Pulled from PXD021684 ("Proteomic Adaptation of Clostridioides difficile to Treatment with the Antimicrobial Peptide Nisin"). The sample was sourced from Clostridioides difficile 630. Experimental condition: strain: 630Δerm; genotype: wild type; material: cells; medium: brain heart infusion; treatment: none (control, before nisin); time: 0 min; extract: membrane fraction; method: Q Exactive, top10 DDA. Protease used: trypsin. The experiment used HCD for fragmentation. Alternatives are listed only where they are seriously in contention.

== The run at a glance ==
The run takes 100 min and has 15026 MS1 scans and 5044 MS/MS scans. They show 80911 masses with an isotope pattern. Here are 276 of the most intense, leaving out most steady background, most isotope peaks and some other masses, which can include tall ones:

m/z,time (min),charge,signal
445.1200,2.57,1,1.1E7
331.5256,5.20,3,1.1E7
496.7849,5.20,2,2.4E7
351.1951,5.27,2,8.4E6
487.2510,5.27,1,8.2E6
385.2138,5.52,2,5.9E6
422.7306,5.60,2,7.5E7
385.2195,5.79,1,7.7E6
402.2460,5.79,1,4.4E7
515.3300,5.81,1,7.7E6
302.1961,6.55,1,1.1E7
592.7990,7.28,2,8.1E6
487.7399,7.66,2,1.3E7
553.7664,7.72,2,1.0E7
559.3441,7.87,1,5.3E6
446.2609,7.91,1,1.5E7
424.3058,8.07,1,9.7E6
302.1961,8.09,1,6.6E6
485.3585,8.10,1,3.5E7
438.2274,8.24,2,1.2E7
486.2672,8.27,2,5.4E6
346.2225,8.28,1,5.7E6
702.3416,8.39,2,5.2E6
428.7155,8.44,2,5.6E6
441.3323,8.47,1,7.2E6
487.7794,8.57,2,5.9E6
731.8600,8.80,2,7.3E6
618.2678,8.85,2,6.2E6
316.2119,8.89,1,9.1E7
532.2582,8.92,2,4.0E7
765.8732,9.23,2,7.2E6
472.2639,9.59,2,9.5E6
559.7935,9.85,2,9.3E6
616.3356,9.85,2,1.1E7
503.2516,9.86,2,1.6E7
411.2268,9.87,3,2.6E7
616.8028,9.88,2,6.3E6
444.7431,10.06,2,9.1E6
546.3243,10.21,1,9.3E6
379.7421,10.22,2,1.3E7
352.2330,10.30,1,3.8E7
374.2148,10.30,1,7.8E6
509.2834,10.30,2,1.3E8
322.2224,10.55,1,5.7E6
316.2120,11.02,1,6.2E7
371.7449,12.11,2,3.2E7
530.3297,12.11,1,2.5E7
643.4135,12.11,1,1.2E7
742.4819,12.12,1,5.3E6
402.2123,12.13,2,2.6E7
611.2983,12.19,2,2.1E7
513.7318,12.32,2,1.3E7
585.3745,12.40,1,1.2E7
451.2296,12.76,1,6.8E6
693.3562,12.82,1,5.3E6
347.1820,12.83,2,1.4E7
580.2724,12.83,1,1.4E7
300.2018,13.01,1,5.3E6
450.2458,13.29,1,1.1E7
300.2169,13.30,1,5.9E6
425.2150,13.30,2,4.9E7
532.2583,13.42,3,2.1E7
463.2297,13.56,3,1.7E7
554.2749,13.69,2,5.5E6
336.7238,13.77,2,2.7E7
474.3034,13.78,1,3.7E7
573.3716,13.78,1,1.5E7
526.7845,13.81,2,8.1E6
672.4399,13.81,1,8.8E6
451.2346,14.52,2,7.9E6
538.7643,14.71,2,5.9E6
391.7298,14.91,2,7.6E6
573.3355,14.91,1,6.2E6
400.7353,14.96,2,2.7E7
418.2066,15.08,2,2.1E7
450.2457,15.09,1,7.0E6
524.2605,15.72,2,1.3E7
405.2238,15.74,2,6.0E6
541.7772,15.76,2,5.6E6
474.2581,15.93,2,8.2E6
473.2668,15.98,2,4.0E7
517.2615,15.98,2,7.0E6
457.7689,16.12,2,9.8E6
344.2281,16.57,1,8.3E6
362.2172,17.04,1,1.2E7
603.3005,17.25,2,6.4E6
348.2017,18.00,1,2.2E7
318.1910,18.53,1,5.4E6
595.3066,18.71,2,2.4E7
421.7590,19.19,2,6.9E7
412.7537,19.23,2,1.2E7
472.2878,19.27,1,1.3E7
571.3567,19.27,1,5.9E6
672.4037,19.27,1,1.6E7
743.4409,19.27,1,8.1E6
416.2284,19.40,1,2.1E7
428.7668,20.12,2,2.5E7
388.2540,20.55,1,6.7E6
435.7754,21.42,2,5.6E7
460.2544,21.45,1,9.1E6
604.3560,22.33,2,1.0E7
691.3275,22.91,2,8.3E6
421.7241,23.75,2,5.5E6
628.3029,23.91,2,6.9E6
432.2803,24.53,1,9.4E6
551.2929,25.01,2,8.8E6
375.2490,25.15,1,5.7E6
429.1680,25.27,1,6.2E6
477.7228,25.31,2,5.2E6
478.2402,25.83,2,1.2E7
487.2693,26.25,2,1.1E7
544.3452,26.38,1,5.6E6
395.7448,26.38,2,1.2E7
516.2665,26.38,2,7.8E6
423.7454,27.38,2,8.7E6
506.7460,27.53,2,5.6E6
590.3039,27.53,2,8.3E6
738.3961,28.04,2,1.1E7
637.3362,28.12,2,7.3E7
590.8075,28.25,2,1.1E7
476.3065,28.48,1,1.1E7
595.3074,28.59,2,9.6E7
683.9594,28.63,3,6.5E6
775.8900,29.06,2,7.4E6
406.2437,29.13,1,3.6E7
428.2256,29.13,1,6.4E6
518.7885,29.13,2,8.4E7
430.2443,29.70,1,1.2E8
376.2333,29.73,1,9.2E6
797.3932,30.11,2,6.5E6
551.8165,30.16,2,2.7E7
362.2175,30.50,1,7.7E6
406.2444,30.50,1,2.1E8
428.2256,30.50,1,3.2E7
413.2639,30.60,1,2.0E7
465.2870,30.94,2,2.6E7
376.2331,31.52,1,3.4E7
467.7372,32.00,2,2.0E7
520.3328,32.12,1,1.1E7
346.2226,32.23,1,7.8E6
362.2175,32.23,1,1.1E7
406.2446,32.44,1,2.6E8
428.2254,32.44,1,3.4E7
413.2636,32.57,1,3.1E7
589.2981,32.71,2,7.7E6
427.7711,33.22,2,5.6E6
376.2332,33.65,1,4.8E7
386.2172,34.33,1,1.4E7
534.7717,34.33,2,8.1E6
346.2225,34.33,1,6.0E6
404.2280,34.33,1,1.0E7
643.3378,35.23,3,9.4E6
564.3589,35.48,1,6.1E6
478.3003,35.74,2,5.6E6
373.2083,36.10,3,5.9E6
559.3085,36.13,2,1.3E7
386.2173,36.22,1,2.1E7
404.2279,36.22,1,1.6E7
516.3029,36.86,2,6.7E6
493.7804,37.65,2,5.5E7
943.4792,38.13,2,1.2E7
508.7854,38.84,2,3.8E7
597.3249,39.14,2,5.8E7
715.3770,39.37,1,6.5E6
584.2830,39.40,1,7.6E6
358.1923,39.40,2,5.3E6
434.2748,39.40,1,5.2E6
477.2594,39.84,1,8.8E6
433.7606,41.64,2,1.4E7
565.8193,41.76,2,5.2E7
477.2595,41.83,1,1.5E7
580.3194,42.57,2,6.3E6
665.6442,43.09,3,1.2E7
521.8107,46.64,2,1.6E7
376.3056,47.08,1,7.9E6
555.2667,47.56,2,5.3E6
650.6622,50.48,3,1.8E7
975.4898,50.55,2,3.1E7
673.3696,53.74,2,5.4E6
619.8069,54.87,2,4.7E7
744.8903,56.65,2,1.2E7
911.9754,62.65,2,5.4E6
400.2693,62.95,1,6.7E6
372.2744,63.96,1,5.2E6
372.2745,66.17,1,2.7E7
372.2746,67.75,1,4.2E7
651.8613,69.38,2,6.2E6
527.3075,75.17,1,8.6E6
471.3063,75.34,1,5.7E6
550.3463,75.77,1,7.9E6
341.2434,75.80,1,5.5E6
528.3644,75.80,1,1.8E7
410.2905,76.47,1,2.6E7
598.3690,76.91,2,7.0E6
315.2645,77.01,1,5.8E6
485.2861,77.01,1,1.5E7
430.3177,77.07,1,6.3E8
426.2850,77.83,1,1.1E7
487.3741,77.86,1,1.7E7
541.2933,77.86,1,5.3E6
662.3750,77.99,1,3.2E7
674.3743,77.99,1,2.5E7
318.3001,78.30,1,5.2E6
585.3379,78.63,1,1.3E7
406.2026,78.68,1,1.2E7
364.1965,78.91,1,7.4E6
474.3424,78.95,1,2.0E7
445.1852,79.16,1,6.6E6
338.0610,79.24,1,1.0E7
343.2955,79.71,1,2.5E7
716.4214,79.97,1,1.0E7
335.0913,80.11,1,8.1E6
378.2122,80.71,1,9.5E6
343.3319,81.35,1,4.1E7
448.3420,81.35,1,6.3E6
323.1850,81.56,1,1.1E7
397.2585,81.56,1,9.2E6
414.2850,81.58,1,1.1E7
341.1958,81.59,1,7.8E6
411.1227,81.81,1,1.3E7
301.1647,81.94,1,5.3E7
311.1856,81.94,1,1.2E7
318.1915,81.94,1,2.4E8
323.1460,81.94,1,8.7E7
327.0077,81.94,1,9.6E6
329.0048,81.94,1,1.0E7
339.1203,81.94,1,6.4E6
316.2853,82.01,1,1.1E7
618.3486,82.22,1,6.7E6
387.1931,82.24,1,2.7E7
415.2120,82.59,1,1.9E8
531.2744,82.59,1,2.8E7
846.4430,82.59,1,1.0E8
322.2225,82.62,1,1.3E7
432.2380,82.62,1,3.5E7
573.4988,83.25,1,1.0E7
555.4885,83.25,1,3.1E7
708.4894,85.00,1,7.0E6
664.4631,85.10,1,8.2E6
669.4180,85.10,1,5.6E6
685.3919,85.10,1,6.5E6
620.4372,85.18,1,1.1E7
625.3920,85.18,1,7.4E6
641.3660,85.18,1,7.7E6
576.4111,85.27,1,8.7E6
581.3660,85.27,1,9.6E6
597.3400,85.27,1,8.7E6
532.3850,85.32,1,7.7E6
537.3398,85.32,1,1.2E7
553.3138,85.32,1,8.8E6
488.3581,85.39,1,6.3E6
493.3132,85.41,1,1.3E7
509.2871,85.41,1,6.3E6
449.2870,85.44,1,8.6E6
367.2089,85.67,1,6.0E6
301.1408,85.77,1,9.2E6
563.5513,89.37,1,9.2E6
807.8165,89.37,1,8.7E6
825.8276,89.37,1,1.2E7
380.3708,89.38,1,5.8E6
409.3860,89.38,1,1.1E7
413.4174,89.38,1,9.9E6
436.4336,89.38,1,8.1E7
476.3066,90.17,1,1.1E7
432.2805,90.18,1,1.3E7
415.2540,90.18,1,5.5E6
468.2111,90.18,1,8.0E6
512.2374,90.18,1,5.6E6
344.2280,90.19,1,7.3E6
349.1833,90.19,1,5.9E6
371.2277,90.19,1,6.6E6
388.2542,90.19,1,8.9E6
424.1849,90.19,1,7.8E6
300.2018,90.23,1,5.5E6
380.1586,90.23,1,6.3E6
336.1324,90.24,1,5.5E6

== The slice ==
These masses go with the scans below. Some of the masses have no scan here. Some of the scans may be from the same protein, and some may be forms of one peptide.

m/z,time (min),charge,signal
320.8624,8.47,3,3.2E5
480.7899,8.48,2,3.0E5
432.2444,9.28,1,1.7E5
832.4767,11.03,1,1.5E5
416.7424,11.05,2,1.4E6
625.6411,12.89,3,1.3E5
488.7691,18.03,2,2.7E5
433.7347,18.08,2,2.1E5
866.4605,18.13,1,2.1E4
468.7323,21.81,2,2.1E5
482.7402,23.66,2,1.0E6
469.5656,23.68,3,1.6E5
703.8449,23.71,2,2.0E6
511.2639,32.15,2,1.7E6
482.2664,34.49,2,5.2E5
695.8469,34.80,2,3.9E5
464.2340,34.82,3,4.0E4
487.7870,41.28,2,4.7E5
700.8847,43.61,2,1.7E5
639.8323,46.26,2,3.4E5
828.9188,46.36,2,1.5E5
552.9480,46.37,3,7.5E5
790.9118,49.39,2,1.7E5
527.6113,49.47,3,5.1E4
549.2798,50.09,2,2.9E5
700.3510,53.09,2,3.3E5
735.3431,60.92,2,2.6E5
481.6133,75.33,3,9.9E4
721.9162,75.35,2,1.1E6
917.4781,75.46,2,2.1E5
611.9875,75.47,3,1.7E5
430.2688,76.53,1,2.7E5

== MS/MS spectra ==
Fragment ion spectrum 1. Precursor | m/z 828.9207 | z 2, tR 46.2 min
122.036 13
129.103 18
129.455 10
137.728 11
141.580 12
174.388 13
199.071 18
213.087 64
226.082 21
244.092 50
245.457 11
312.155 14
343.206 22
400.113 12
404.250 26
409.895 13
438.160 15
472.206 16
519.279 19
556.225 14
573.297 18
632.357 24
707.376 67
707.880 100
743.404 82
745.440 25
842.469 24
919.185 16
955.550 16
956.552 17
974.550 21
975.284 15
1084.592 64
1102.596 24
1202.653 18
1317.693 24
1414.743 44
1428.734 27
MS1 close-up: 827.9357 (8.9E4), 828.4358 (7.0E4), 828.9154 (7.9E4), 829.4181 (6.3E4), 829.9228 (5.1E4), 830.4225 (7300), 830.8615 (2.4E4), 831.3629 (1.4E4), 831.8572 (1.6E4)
Assigned peaks:
y3+: 404.250
y4+: 519.279
y5+: 632.357
y6+: 745.440
y9+: 1102.596
y12++: 707.376
b2+: 244.092
y1-H2O+: 129.103
y8-H2O+: 955.550
y9-H2O+: 1084.592
b2-H2O+: 226.082
b4-H2O+: 438.160
internal-PDV: 312.155
internal-PDVED: 556.225
y12++ 13C: 707.880
y8-H2O+ 13C: 956.552
Proposed peptide: ENPDVEDILLDKEK
Reliability: 0.90
Not ruled out: none close
Source protein: Membrane protein, DUF975 family (CD630_05460, Q188Z3)

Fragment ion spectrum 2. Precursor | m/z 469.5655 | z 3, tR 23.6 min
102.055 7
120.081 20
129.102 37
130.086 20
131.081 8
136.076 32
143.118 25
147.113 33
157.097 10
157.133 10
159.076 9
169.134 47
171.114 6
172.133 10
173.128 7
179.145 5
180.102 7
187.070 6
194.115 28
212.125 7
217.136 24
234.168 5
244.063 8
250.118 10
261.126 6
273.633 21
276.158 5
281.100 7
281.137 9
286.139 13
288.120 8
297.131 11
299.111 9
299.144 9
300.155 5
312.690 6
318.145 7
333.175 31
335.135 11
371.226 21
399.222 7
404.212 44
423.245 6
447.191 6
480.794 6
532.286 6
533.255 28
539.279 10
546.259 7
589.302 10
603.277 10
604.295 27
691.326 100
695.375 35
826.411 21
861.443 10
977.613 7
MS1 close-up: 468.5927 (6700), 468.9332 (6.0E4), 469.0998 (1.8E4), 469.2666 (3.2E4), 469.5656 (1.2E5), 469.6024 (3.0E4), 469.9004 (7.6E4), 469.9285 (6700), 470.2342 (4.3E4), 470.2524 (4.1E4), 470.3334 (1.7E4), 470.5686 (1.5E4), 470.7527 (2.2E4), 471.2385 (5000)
Assigned peaks:
y1+: 147.113
y2+: 276.158
y3+: 333.175
y4+: 404.212
y5+: 533.255
y6+: 604.295
y7+: 691.326
y9+: 861.443
b2+: 157.097
b3+: 286.139
b4+: 399.222
b5+: 546.259
b6+: 603.277
y1-NH3+: 130.086
b6-CH4SO+: 539.279
a2+: 129.102
a4+: 371.226
internal-SA-CO: 131.081
internal-GI-CO: 143.118
internal-SA: 159.076
internal-GI: 171.114
internal-GE: 187.070
internal-IM[+15.9949]: 261.126
internal-SAE: 288.120
internal-GEI: 300.155
internal-IM[+15.9949]G: 318.145
internal-GEIM[+15.9949]: 447.191
E immonium: 102.055
Proposed peptide: VGEIM[+15.9949]GISAEAGEK
Reliability: 0.99
Not ruled out: none close
Source protein: Ion-translocating oxidoreductase complex subunit B (rnfB, Q18B01)

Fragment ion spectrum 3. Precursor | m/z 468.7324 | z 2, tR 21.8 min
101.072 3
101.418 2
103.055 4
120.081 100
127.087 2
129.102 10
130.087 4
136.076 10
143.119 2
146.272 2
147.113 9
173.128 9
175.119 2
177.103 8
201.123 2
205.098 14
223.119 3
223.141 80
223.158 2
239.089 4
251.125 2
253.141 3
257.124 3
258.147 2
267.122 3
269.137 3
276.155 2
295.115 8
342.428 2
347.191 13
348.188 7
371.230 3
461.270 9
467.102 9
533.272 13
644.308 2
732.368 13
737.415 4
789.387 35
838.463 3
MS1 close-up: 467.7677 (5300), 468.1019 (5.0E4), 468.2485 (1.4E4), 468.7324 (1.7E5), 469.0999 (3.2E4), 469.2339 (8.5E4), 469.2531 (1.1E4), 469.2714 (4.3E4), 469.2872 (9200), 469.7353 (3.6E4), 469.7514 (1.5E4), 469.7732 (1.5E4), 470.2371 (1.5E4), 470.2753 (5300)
Assigned peaks:
y1+: 147.113
y2+: 276.155
y3+: 347.191
y4+: 533.272
y6+: 732.368
y7+: 789.387
b2+: 205.098
y1-H2O+: 129.102
y1-NH3+: 130.087
y2-H2O+: 258.147
y5-NH3+: 644.308
a2+: 177.103
internal-GAQ: 257.124
Q immonium: 101.072
F immonium: 120.081
Proposed peptide: FGAQWAEK
Reliability: 0.99
Not ruled out: none close
Source protein: Glycosyl transferase (CD630_27830, Q183M0)

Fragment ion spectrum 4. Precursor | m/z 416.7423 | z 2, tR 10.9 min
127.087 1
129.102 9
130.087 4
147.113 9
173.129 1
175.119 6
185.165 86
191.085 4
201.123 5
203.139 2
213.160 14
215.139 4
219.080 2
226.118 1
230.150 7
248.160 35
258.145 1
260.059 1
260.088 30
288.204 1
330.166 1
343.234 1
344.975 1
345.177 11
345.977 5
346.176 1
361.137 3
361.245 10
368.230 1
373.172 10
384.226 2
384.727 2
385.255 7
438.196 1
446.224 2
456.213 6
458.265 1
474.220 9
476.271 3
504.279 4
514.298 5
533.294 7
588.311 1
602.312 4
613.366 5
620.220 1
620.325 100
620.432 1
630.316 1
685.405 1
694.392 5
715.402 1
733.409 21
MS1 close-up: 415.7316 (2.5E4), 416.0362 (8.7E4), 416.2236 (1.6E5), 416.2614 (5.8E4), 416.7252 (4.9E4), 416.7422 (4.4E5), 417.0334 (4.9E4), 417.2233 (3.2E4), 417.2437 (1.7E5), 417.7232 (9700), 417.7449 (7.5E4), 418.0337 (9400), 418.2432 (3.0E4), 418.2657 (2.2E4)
Assigned peaks:
y1+: 147.113
y2+: 248.160
y3+: 361.245
y4+: 476.271
y5+: 533.294
y6+: 620.325
y7+: 733.409
b2+: 213.160
y1-H2O+: 129.102
y1-NH3+: 130.087
y2-H2O+: 230.150
y3-H2O+: 343.234
y4-H2O+: 458.265
y5-H2O++: 258.145
y6-H2O+: 602.312
y7-H2O+: 715.402
a2+: 185.165
internal-IS-CO: 173.129
internal-IS: 201.123
internal-IT: 215.139
internal-SGD: 260.088
internal-DIT: 330.166
internal-ISGD: 373.172
Proposed peptide: VISGDITK
Reliability: 0.99
Not ruled out: none close
Source protein: Ion-translocating oxidoreductase complex subunit B (rnfB, Q18B01)

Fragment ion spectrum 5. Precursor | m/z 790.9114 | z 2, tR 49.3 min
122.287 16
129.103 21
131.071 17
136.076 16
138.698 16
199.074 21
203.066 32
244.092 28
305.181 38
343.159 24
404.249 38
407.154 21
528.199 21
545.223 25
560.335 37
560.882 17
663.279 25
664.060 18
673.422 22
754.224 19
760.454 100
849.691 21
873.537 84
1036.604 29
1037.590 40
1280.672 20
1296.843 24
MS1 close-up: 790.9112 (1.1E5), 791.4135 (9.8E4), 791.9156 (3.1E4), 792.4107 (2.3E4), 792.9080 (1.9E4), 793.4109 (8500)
Assigned peaks:
y3+: 305.181
y4+: 404.249
y6+: 560.335
y7+: 673.422
y8+: 760.454
y9+: 873.537
y10+: 1036.604
b2+: 203.066
b5+: 545.223
y1-H2O+: 129.103
internal-NE: 244.092
internal-VNE: 343.159
internal-NEY: 407.154
Y immonium: 136.076
Proposed peptide: SDVNEYISLGVVSAK
Reliability: 0.99
Not ruled out: none close
Source protein: Cell wall binding protein cwp7 (cwp7, Q183L7)

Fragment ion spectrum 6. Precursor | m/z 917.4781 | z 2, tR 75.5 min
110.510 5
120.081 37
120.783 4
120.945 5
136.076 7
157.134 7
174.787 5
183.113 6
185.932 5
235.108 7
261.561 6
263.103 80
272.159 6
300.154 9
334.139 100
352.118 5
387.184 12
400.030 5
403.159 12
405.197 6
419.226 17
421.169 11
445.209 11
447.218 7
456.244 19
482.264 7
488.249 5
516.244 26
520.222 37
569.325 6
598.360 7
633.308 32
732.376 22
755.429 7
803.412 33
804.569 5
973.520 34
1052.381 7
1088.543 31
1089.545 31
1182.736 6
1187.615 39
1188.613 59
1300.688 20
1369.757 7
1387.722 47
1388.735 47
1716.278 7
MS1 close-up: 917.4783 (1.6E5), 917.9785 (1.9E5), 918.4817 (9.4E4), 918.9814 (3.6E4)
Assigned peaks:
y3+: 405.197
y4+: 520.222
y5+: 633.308
y6+: 732.376
y7+: 803.412
y9+: 973.520
y10+: 1088.543
y11+: 1187.615
y12+: 1300.688
y13+: 1387.722
b2+: 263.103
b3+: 334.139
b4+: 447.218
y3-H2O+: 387.184
b5-H2O+: 516.244
a2+: 235.108
a4+: 419.226
internal-AIS: 272.159
internal-DAI: 300.154
F immonium: 120.081
y10+ 13C: 1089.545
y13+ 13C: 1388.735
Proposed peptide: FDAISIVDGIAVIDEEK
Reliability: 0.99
Not ruled out: none close
Source protein: Ion-translocating oxidoreductase complex subunit B (rnfB, Q18B01)

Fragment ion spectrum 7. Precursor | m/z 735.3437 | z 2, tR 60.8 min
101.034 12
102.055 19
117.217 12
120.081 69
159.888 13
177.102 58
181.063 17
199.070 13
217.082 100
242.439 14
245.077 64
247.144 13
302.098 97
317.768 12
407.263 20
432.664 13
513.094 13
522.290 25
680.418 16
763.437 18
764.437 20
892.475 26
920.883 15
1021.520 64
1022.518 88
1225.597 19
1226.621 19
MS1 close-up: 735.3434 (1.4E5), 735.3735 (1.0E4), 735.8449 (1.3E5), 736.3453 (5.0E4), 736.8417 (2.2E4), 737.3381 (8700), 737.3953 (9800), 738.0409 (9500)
Assigned peaks:
y3+: 407.263
y4+: 522.290
y6+: 763.437
y7+: 892.475
y8+: 1021.520
y10+: 1225.597
b2+: 245.077
b3+: 302.098
a2+: 217.082
E immonium: 102.055
F immonium: 120.081
Proposed peptide: DEGFEEQIDFLK
Reliability: 0.99
Not ruled out: none close
Source protein: Cell wall binding protein cwp7 (cwp7, Q183L7)

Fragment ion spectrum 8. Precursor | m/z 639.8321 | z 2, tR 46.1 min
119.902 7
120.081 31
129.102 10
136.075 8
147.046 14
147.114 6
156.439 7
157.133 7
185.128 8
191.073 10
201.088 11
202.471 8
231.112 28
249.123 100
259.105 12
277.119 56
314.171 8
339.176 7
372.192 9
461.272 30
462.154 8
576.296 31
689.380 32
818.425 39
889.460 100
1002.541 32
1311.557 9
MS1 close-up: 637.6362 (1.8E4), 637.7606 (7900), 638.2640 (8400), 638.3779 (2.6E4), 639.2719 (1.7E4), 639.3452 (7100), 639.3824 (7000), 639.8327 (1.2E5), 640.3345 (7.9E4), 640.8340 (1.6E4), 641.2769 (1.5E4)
Assigned peaks:
y1+: 147.114
y4+: 461.272
y5+: 576.296
y6+: 689.380
y7+: 818.425
y8+: 889.460
y9+: 1002.541
b2+: 277.119
y1-H2O+: 129.102
b2-H2O+: 259.105
b3-H2O+: 372.192
a2+: 249.123
internal-IA-CO: 157.133
internal-IA: 185.128
internal-AE: 201.088
internal-IAE: 314.171
F immonium: 120.081
Proposed peptide: EFIAEIDSNLK
Reliability: 0.99
Not ruled out: none close
Source protein: Cell wall binding protein cwp7 (cwp7, Q183L7)

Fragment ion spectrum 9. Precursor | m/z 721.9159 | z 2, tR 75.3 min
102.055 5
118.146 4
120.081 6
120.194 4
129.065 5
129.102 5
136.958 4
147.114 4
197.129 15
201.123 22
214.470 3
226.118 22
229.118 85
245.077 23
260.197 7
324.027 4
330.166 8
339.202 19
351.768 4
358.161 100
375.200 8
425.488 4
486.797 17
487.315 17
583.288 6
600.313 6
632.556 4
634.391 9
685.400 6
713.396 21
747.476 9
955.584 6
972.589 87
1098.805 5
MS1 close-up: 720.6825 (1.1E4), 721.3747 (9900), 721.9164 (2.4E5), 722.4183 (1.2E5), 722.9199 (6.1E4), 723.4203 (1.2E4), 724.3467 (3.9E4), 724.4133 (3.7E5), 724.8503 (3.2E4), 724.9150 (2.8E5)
Assigned peaks:
y1+: 147.114
y2+: 260.197
y5+: 634.391
y6+: 747.476
y8+: 972.589
y8++: 486.797
b2+: 229.118
b3+: 358.161
y1-H2O+: 129.102
a2+: 201.123
a3+: 330.166
precursor-NH3++: 713.396
internal-PQ: 226.118
internal-DE: 245.077
internal-IPQ: 339.202
internal-LFN: 375.200
internal-PQLFN: 600.313
E immonium: 102.055
F immonium: 120.081
Proposed peptide: IDEIPQLFNILK
Reliability: 0.99
Not ruled out: none close
Source protein: Glycosyl transferase (CD630_27830, Q183M0)

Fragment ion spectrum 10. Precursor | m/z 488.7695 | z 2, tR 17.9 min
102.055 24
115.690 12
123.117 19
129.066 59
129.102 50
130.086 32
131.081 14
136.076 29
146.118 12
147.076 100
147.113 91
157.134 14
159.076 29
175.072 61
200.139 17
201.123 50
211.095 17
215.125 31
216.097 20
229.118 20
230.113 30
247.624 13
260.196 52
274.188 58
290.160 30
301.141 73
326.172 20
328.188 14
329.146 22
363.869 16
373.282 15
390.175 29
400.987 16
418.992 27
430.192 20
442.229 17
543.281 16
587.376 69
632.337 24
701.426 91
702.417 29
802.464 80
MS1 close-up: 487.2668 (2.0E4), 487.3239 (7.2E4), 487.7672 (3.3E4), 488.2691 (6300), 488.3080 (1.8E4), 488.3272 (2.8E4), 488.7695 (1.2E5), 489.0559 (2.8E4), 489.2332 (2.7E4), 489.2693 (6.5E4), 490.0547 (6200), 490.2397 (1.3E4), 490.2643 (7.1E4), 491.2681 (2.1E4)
Assigned peaks:
y1+: 147.113
y2+: 260.196
y3+: 373.282
y5+: 587.376
y6+: 701.426
y7+: 802.464
b2+: 175.072
y1-H2O+: 129.102
y1-NH3+: 130.086
a2+: 147.076
internal-DL-CO: 201.123
internal-TN: 216.097
internal-DL: 229.118
internal-VDL: 328.188
internal-NVD: 329.146
internal-TNVD: 430.192
internal-NVDL: 442.229
Proposed peptide: SSTNVDLIK
Reliability: 0.95
Not ruled out: none close
Source protein: Cell wall binding protein cwp7 (cwp7, Q183L7)

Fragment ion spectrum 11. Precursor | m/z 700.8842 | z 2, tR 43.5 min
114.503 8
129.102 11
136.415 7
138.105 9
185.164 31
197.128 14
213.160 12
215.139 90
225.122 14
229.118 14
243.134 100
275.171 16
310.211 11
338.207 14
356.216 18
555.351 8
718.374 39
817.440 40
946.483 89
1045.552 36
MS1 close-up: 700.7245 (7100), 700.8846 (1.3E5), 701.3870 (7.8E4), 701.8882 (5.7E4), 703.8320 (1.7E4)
Assigned peaks:
y3+: 275.171
y7+: 718.374
y8+: 817.440
y9+: 946.483
y10+: 1045.552
b2+: 243.134
b3+: 356.216
y1-H2O+: 129.102
b2-H2O+: 225.122
b3-H2O+: 338.207
a2+: 215.139
internal-LV-CO: 185.164
internal-LV: 213.160
internal-VE: 229.118
Proposed peptide: EILVEVDNTIGAK
Reliability: 0.99
Not ruled out: none close
Source protein: Regulator of the sigma(E) factor (CD630_27290, Q183G5)

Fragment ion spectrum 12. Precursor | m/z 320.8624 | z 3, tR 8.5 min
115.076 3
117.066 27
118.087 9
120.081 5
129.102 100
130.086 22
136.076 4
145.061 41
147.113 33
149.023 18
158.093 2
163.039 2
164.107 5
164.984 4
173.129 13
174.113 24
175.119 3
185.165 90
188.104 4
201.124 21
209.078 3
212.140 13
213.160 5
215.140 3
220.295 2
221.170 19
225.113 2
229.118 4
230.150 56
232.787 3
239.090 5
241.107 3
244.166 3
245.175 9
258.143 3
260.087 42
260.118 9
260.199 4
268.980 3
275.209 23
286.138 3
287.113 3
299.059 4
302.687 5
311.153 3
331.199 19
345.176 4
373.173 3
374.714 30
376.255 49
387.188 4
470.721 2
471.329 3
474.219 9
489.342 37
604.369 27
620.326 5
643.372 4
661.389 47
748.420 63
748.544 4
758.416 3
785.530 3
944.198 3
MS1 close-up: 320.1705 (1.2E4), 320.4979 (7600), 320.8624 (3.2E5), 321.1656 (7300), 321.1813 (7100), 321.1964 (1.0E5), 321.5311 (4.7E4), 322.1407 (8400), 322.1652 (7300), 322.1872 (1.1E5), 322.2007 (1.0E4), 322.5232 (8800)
Compared with scan 4, this peptide measures about 128.10 Da heavier. Recurring here: scan 4's b2+ and y1+. Shifted by that mass: that scan's y2+ to 376.255 (y3+ here), y3+ to 489.342 (y4+ here), y4+ to 604.369 (y5+ here), y5+ to 661.389 (y6+ here), y6+ to 748.420 (y7+ here).
Assigned peaks:
y1+: 147.113
y2+: 275.209
y3+: 376.255
y4+: 489.342
y4++: 245.175
y5+: 604.369
y5++: 302.687
y6+: 661.389
y6++: 331.199
y7+: 748.420
y7++: 374.714
b2+: 213.160
y1-H2O+: 129.102
y1-NH3+: 130.086
y4-H2O+: 471.329
y6-H2O+: 643.372
a2+: 185.165
internal-SG-CO: 117.066
internal-SG: 145.061
internal-IS-CO: 173.129
internal-IS: 201.124
internal-TK-H2O: 212.140
internal-IT: 215.140
internal-DI: 229.118
internal-TK: 230.150
internal-ISG: 258.143
internal-SGD: 260.087
internal-GDI: 286.138
internal-ISGD: 373.173
internal-GDIT: 387.188
Proposed peptide: VISGDITKK
Reliability: 0.99
Not ruled out: none close
Source protein: Ion-translocating oxidoreductase complex subunit B (rnfB, Q18B01)

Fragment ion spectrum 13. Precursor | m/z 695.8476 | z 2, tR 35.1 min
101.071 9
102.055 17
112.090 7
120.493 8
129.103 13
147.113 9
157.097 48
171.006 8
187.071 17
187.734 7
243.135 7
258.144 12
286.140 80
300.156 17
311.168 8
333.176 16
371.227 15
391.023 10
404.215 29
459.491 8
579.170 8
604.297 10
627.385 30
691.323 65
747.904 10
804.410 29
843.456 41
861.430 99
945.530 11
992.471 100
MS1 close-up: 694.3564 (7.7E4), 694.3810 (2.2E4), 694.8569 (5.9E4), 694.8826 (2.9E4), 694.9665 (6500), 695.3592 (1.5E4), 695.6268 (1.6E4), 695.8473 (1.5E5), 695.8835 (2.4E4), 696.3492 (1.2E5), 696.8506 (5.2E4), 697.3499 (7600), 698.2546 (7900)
Relative to scan 2, this peptide measures about 15.99 Da lighter. The peaks in common include that scan's b2+, b3+, y1+, y3+, y4+, y6+, y7+ and y9+.
Assigned peaks:
y1+: 147.113
y3+: 333.176
y4+: 404.215
y6+: 604.297
y7+: 691.323
y8+: 804.410
y9+: 861.430
y10+: 992.471
b2+: 157.097
b3+: 286.140
a2+: 129.103
a3+: 258.144
internal-GE: 187.071
internal-EI: 243.135
internal-GEI: 300.156
E immonium: 102.055
Proposed peptide: VGEIMGISAEAGEK
Reliability: 0.99
Not ruled out: none close
Source protein: Ion-translocating oxidoreductase complex subunit B (rnfB, Q18B01)

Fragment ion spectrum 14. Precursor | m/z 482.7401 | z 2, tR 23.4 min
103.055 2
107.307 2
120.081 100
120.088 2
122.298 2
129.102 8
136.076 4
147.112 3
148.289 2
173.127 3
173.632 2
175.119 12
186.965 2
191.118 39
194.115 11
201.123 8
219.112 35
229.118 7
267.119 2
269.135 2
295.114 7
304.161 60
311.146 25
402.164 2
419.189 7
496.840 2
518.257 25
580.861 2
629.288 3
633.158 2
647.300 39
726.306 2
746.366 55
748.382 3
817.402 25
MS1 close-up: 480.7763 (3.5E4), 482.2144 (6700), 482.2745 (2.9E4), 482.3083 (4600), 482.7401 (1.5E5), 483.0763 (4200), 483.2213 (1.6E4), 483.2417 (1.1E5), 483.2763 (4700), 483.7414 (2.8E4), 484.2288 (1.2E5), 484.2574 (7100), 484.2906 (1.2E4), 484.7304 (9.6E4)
Assigned peaks:
y1+: 175.119
y2+: 304.161
y3+: 419.189
y4+: 518.257
y5+: 647.300
y6+: 746.366
y7+: 817.402
b2+: 219.112
y3-NH3+: 402.164
y5-H2O+: 629.288
a2+: 191.118
internal-VE-CO: 201.123
internal-VE: 229.118
F immonium: 120.081
Proposed peptide: FAVEVDER
Reliability: 0.99
Not ruled out: none close
Source protein: Ion-translocating oxidoreductase complex subunit B (rnfB, Q18B01)

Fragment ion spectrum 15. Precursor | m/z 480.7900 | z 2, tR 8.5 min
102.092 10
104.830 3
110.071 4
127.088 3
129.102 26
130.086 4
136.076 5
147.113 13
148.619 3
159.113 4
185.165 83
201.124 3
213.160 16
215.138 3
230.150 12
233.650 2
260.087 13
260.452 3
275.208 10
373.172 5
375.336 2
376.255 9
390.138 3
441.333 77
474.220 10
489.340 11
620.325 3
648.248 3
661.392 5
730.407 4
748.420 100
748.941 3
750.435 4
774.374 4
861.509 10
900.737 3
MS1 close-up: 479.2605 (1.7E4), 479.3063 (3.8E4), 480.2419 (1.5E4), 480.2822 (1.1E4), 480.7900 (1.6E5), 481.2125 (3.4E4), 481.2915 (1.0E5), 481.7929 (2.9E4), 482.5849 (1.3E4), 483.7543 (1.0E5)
Same neutral mass as scan 12, in a different charge state and at about the same time. Shared peaks include that scan's b2+, y1+, y2+, y3+, y4+, y6+ and y7+.
Assigned peaks:
y1+: 147.113
y2+: 275.208
y3+: 376.255
y4+: 489.340
y6+: 661.392
y7+: 748.420
y8+: 861.509
b2+: 213.160
y1-H2O+: 129.102
y1-NH3+: 130.086
y7-H2O+: 730.407
a2+: 185.165
internal-IS: 201.124
internal-IT: 215.138
internal-TK: 230.150
internal-SGD: 260.087
internal-ISGD: 373.172
Proposed peptide: VISGDITKK
Reliability: 0.99
Not ruled out: none close
Source protein: Ion-translocating oxidoreductase complex subunit B (rnfB, Q18B01)

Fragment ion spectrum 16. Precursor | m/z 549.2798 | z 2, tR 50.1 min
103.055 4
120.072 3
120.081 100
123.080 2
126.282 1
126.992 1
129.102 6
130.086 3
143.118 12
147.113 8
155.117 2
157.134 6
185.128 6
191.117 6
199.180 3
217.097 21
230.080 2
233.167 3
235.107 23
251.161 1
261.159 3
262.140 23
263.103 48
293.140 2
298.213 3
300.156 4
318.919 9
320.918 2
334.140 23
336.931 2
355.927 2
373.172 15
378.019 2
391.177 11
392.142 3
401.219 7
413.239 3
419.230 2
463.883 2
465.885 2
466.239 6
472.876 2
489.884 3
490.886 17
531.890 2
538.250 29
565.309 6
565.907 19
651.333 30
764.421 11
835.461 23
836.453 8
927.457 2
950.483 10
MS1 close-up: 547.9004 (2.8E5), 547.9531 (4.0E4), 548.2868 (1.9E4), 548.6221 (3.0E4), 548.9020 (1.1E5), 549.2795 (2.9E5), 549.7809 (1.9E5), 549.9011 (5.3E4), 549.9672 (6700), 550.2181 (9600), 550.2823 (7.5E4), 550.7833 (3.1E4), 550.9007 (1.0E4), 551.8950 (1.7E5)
Assigned peaks:
y1+: 147.113
y2+: 262.140
y4+: 538.250
y5+: 651.333
y6+: 764.421
y7+: 835.461
y8+: 950.483
b2+: 263.103
b3+: 334.140
y1-H2O+: 129.102
y1-NH3+: 130.086
y3-H2O+: 373.172
a2+: 235.107
internal-AI-CO: 157.134
internal-AI: 185.128
internal-IF-CO: 233.167
internal-IF: 261.159
internal-AII: 298.213
internal-DAI: 300.156
internal-FED: 392.142
internal-DAII: 413.239
F immonium: 120.081
Proposed peptide: FDAIIFEDK
Reliability: 0.99
Not ruled out: none close
Source protein: Ion-translocating oxidoreductase complex subunit B (rnfB, Q18B01)

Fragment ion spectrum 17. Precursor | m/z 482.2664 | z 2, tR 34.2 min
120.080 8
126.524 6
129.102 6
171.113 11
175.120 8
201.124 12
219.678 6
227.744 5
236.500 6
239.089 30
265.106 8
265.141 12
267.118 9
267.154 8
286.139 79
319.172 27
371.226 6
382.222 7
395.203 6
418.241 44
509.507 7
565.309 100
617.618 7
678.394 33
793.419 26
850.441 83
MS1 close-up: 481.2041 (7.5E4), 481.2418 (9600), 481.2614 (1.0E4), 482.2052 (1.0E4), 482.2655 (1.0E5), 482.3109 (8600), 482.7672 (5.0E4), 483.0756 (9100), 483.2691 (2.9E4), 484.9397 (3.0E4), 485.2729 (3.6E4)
Assigned peaks:
y1+: 175.120
y3+: 319.172
y4+: 418.241
y5+: 565.309
y6+: 678.394
y7+: 793.419
y8+: 850.441
b2+: 171.113
b3+: 286.139
F immonium: 120.080
Proposed peptide: IGDIFVSGR
Reliability: 0.99
Not ruled out: none close
Source protein: Membrane protein, DUF975 family (CD630_05460, Q188Z3)

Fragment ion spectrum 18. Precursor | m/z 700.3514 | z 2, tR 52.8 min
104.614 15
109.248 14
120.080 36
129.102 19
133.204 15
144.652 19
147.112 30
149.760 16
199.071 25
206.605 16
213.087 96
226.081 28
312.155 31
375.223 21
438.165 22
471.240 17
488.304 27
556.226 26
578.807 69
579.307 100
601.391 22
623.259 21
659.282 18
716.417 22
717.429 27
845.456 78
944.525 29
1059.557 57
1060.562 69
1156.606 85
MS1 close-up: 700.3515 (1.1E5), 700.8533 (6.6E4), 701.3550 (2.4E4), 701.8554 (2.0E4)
Against scan 1, this peptide measures about 257.14 Da lighter. Moved by the same mass, divided by the ion's charge: that scan's y3+ to 147.112 (y1+ here), y5+ to 375.223 (y3+ here), y6+ to 488.304 (y4+ here), y9+ to 845.456 (y7+ here), y12++ to 578.807 (y10++ here).
Assigned peaks:
y1+: 147.112
y3+: 375.223
y4+: 488.304
y5+: 601.391
y6+: 716.417
y7+: 845.456
y8+: 944.525
y9+: 1059.557
y10+: 1156.606
y10++: 578.807
y1-H2O+: 129.102
b2-H2O+: 226.081
b4-H2O+: 438.165
internal-PD: 213.087
internal-PDV: 312.155
internal-EDIL: 471.240
internal-PDVED: 556.226
y9+ 13C: 1060.562
Proposed peptide: ENPDVEDILLDK
Reliability: 0.99
Not ruled out: none close
Source protein: Membrane protein, DUF975 family (CD630_05460, Q188Z3)

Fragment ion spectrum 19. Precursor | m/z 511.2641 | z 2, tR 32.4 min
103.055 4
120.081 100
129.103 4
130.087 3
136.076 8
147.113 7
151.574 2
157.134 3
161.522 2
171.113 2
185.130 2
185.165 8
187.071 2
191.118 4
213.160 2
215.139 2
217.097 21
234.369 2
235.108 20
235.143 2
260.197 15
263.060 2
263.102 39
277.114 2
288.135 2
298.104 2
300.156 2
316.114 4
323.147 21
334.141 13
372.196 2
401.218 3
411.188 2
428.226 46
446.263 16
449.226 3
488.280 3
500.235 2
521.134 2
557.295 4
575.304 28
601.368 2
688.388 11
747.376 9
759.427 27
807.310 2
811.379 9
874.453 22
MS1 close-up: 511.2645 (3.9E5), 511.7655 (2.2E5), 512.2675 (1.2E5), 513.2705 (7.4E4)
Assigned peaks:
y1+: 147.113
y2+: 260.197
y4+: 446.263
y5+: 575.304
y6+: 688.388
y7+: 759.427
y8+: 874.453
b2+: 263.102
b3+: 334.141
y1-H2O+: 129.103
y1-NH3+: 130.087
y5-H2O+: 557.295
a2+: 235.108
internal-AI-CO: 157.134
internal-AI: 185.130
internal-DA: 187.071
internal-EGE-H2O: 298.104
internal-DAI: 300.156
internal-EGE: 316.114
F immonium: 120.081
Proposed peptide: FDAIEGELK
Reliability: 0.99
Not ruled out: none close
Source protein: Ion-translocating oxidoreductase complex subunit B (rnfB, Q18B01)

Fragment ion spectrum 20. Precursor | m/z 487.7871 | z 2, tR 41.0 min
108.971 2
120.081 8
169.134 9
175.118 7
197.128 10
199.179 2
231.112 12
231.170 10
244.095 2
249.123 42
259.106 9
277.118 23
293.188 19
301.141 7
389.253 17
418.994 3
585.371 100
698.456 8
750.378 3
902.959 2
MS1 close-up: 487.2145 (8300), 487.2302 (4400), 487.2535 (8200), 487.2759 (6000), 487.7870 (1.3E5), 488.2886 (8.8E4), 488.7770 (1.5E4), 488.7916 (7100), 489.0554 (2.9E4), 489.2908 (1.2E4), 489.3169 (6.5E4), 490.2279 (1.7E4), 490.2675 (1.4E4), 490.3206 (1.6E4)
Assigned peaks:
y1+: 175.118
y3+: 389.253
y5+: 585.371
y5++: 293.188
y6+: 698.456
b2+: 277.118
b2-H2O+: 259.106
a2+: 249.123
internal-PV-CO: 169.134
internal-PV: 197.128
F immonium: 120.081
Proposed peptide: EFIPVITR
Reliability: 0.95
Not ruled out: none close
Source protein: Regulator of the sigma(E) factor (CD630_27290, Q183G5)

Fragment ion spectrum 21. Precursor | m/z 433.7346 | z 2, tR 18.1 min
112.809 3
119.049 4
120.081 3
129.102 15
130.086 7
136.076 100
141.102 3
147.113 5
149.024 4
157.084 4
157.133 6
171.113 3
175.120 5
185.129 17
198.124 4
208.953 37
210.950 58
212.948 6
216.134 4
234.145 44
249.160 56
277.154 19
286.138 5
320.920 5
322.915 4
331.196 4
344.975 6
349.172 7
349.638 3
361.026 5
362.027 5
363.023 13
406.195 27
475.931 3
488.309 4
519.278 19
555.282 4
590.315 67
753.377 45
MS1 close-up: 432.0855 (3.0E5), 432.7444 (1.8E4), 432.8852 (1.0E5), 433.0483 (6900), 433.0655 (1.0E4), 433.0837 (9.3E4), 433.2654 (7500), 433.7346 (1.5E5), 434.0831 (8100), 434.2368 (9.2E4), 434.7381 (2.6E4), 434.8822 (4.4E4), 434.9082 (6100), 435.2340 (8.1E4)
Assigned peaks:
y1+: 147.113
y2+: 234.145
y3+: 349.172
y4+: 406.195
y5+: 519.278
y6+: 590.315
y7+: 753.377
b2+: 277.154
y1-H2O+: 129.102
y1-NH3+: 130.086
y2-H2O+: 216.134
a2+: 249.160
internal-AL-CO: 157.133
internal-LG: 171.113
internal-AL: 185.129
internal-LGD: 286.138
Y immonium: 136.076
Proposed peptide: IYALGDSK
Reliability: 0.99
Not ruled out: none close
Source protein: Cell wall binding protein cwp7 (cwp7, Q183L7)

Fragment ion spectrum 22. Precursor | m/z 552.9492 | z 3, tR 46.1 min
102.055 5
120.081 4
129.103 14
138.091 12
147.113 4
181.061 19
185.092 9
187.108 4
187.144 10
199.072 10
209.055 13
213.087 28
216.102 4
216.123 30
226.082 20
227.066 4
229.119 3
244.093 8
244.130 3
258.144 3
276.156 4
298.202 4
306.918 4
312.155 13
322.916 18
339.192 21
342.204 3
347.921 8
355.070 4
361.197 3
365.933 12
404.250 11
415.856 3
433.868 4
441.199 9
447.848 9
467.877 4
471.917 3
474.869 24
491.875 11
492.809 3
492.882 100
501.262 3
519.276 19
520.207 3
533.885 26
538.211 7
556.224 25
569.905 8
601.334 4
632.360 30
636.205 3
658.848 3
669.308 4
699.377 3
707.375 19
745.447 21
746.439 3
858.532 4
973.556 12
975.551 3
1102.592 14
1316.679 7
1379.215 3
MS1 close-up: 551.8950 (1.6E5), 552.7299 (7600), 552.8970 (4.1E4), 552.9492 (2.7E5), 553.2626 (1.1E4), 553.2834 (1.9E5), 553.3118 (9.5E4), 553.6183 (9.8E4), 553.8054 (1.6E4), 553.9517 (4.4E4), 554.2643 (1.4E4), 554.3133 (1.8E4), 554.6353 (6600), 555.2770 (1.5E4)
The same neutral mass as scan 1, at another charge and at about the same time. The peaks in common include that scan's b2+, y3+, y4+, y5+, y6+, y9+ and y12++.
Assigned peaks:
y1+: 147.113
y2+: 276.156
y3+: 404.250
y4+: 519.276
y5+: 632.360
y6+: 745.447
y7+: 858.532
y8+: 973.556
y9+: 1102.592
y10++: 601.334
y11+: 1316.679
y11++: 658.848
y12++: 707.375
y12+++: 471.917
b2+: 244.093
y1-H2O+: 129.103
y2-H2O+: 258.144
y4-H2O+: 501.262
b2-H2O+: 226.082
b2-NH3+: 227.066
b5-NH3+: 538.211
a1+: 102.055
internal-PDV: 312.155
internal-DIL: 342.204
internal-PDVE: 441.199
internal-PDVED: 556.224
internal-PDVEDI: 669.308
Proposed peptide: ENPDVEDILLDKEK
Reliability: 0.99
Not ruled out: none close
Source protein: Membrane protein, DUF975 family (CD630_05460, Q188Z3)

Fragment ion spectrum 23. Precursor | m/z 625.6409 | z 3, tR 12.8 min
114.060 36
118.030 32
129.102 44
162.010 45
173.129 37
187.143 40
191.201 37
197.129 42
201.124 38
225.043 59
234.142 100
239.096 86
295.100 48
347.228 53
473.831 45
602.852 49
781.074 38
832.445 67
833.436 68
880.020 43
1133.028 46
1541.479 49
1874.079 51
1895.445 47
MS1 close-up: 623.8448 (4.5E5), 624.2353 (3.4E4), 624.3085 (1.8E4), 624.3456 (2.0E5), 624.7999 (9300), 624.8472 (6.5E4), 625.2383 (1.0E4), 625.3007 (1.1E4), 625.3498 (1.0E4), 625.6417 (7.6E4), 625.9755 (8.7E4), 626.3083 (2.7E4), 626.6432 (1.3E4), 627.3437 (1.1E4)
Assigned peaks:
y2+: 234.142
y3+: 347.228
y7+: 832.445
y1-H2O+: 129.102
Proposed peptide: INTNEKNDNQEDIISK
Reliability: 0.60
Not ruled out: none close
Source protein: Lipoprotein (CD630_24820, Q182G8), if the peptide is right

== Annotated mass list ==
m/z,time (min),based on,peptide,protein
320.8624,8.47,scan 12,VISGDITKK,rnfB
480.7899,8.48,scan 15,VISGDITKK,rnfB
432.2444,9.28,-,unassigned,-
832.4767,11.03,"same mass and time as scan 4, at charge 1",VISGDITK,rnfB
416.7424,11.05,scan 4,VISGDITK,rnfB
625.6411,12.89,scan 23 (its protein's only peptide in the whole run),INTNEKNDNQEDIISK (uncertain),"Lipoprotein (Q182G8), if the peptide is right (rests on one peptide)"
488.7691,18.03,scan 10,SSTNVDLIK,cwp7
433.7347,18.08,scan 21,IYALGDSK,cwp7
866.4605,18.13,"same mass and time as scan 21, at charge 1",IYALGDSK,cwp7
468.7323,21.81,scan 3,FGAQWAEK,Glycosyl transferase (Q183M0)
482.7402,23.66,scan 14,FAVEVDER,rnfB
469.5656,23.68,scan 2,VGEIM[+15.9949]GISAEAGEK,rnfB
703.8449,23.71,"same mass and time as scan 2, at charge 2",VGEIM[+15.9949]GISAEAGEK,rnfB
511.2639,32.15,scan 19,FDAIEGELK,rnfB
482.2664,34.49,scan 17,IGDIFVSGR,"Membrane protein, DUF975 family (Q188Z3)"
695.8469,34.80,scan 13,VGEIMGISAEAGEK,rnfB
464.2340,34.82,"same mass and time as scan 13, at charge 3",VGEIMGISAEAGEK,rnfB
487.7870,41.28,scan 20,EFIPVITR,Regulator of the sigma(E) factor (Q183G5)
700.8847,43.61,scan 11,EILVEVDNTIGAK,Regulator of the sigma(E) factor (Q183G5)
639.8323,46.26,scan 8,EFIAEIDSNLK,cwp7
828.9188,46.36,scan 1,ENPDVEDILLDKEK,"Membrane protein, DUF975 family (Q188Z3)"
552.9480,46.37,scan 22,ENPDVEDILLDKEK,"Membrane protein, DUF975 family (Q188Z3)"
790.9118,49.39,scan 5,SDVNEYISLGVVSAK,cwp7
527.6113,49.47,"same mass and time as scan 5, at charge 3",SDVNEYISLGVVSAK,cwp7
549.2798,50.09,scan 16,FDAIIFEDK,rnfB
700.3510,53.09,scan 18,ENPDVEDILLDK,"Membrane protein, DUF975 family (Q188Z3)"
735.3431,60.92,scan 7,DEGFEEQIDFLK,cwp7
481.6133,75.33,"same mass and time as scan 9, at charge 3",IDEIPQLFNILK,Glycosyl transferase (Q183M0)
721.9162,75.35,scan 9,IDEIPQLFNILK,Glycosyl transferase (Q183M0)
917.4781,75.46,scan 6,FDAISIVDGIAVIDEEK,rnfB
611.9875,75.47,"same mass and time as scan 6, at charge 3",FDAISIVDGIAVIDEEK,rnfB
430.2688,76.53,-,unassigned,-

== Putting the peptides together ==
- Scans 1, 17, 18 and 22: 3 peptides of Membrane protein, DUF975 family (CD630_05460, Q188Z3). These scans cover residues 77-85 and 241-254 of its 259 residues.
- Scans 2, 4, 6, 12, 13, 14, 15, 16 and 19: 7 peptides of Ion-translocating oxidoreductase complex subunit B (rnfB, Q18B01). These scans cover residues 30-37, 86-99, 154-170, 228-236, 259-267 and 289-297 of its 325 residues.
- Scans 3 and 9: 2 peptides of Glycosyl transferase (CD630_27830, Q183M0). These scans cover residues 106-113 and 130-141 of its 228 residues.
- Scans 5, 7, 8, 10 and 21: 5 peptides of Cell wall binding protein cwp7 (cwp7, Q183L7). These scans cover residues 188-199, 206-224, 235-243 and 265-279 of its 351 residues.
- Scans 11 and 20: 2 peptides of Regulator of the sigma(E) factor (CD630_27290, Q183G5). These scans cover residues 42-54 and 134-141 of its 146 residues.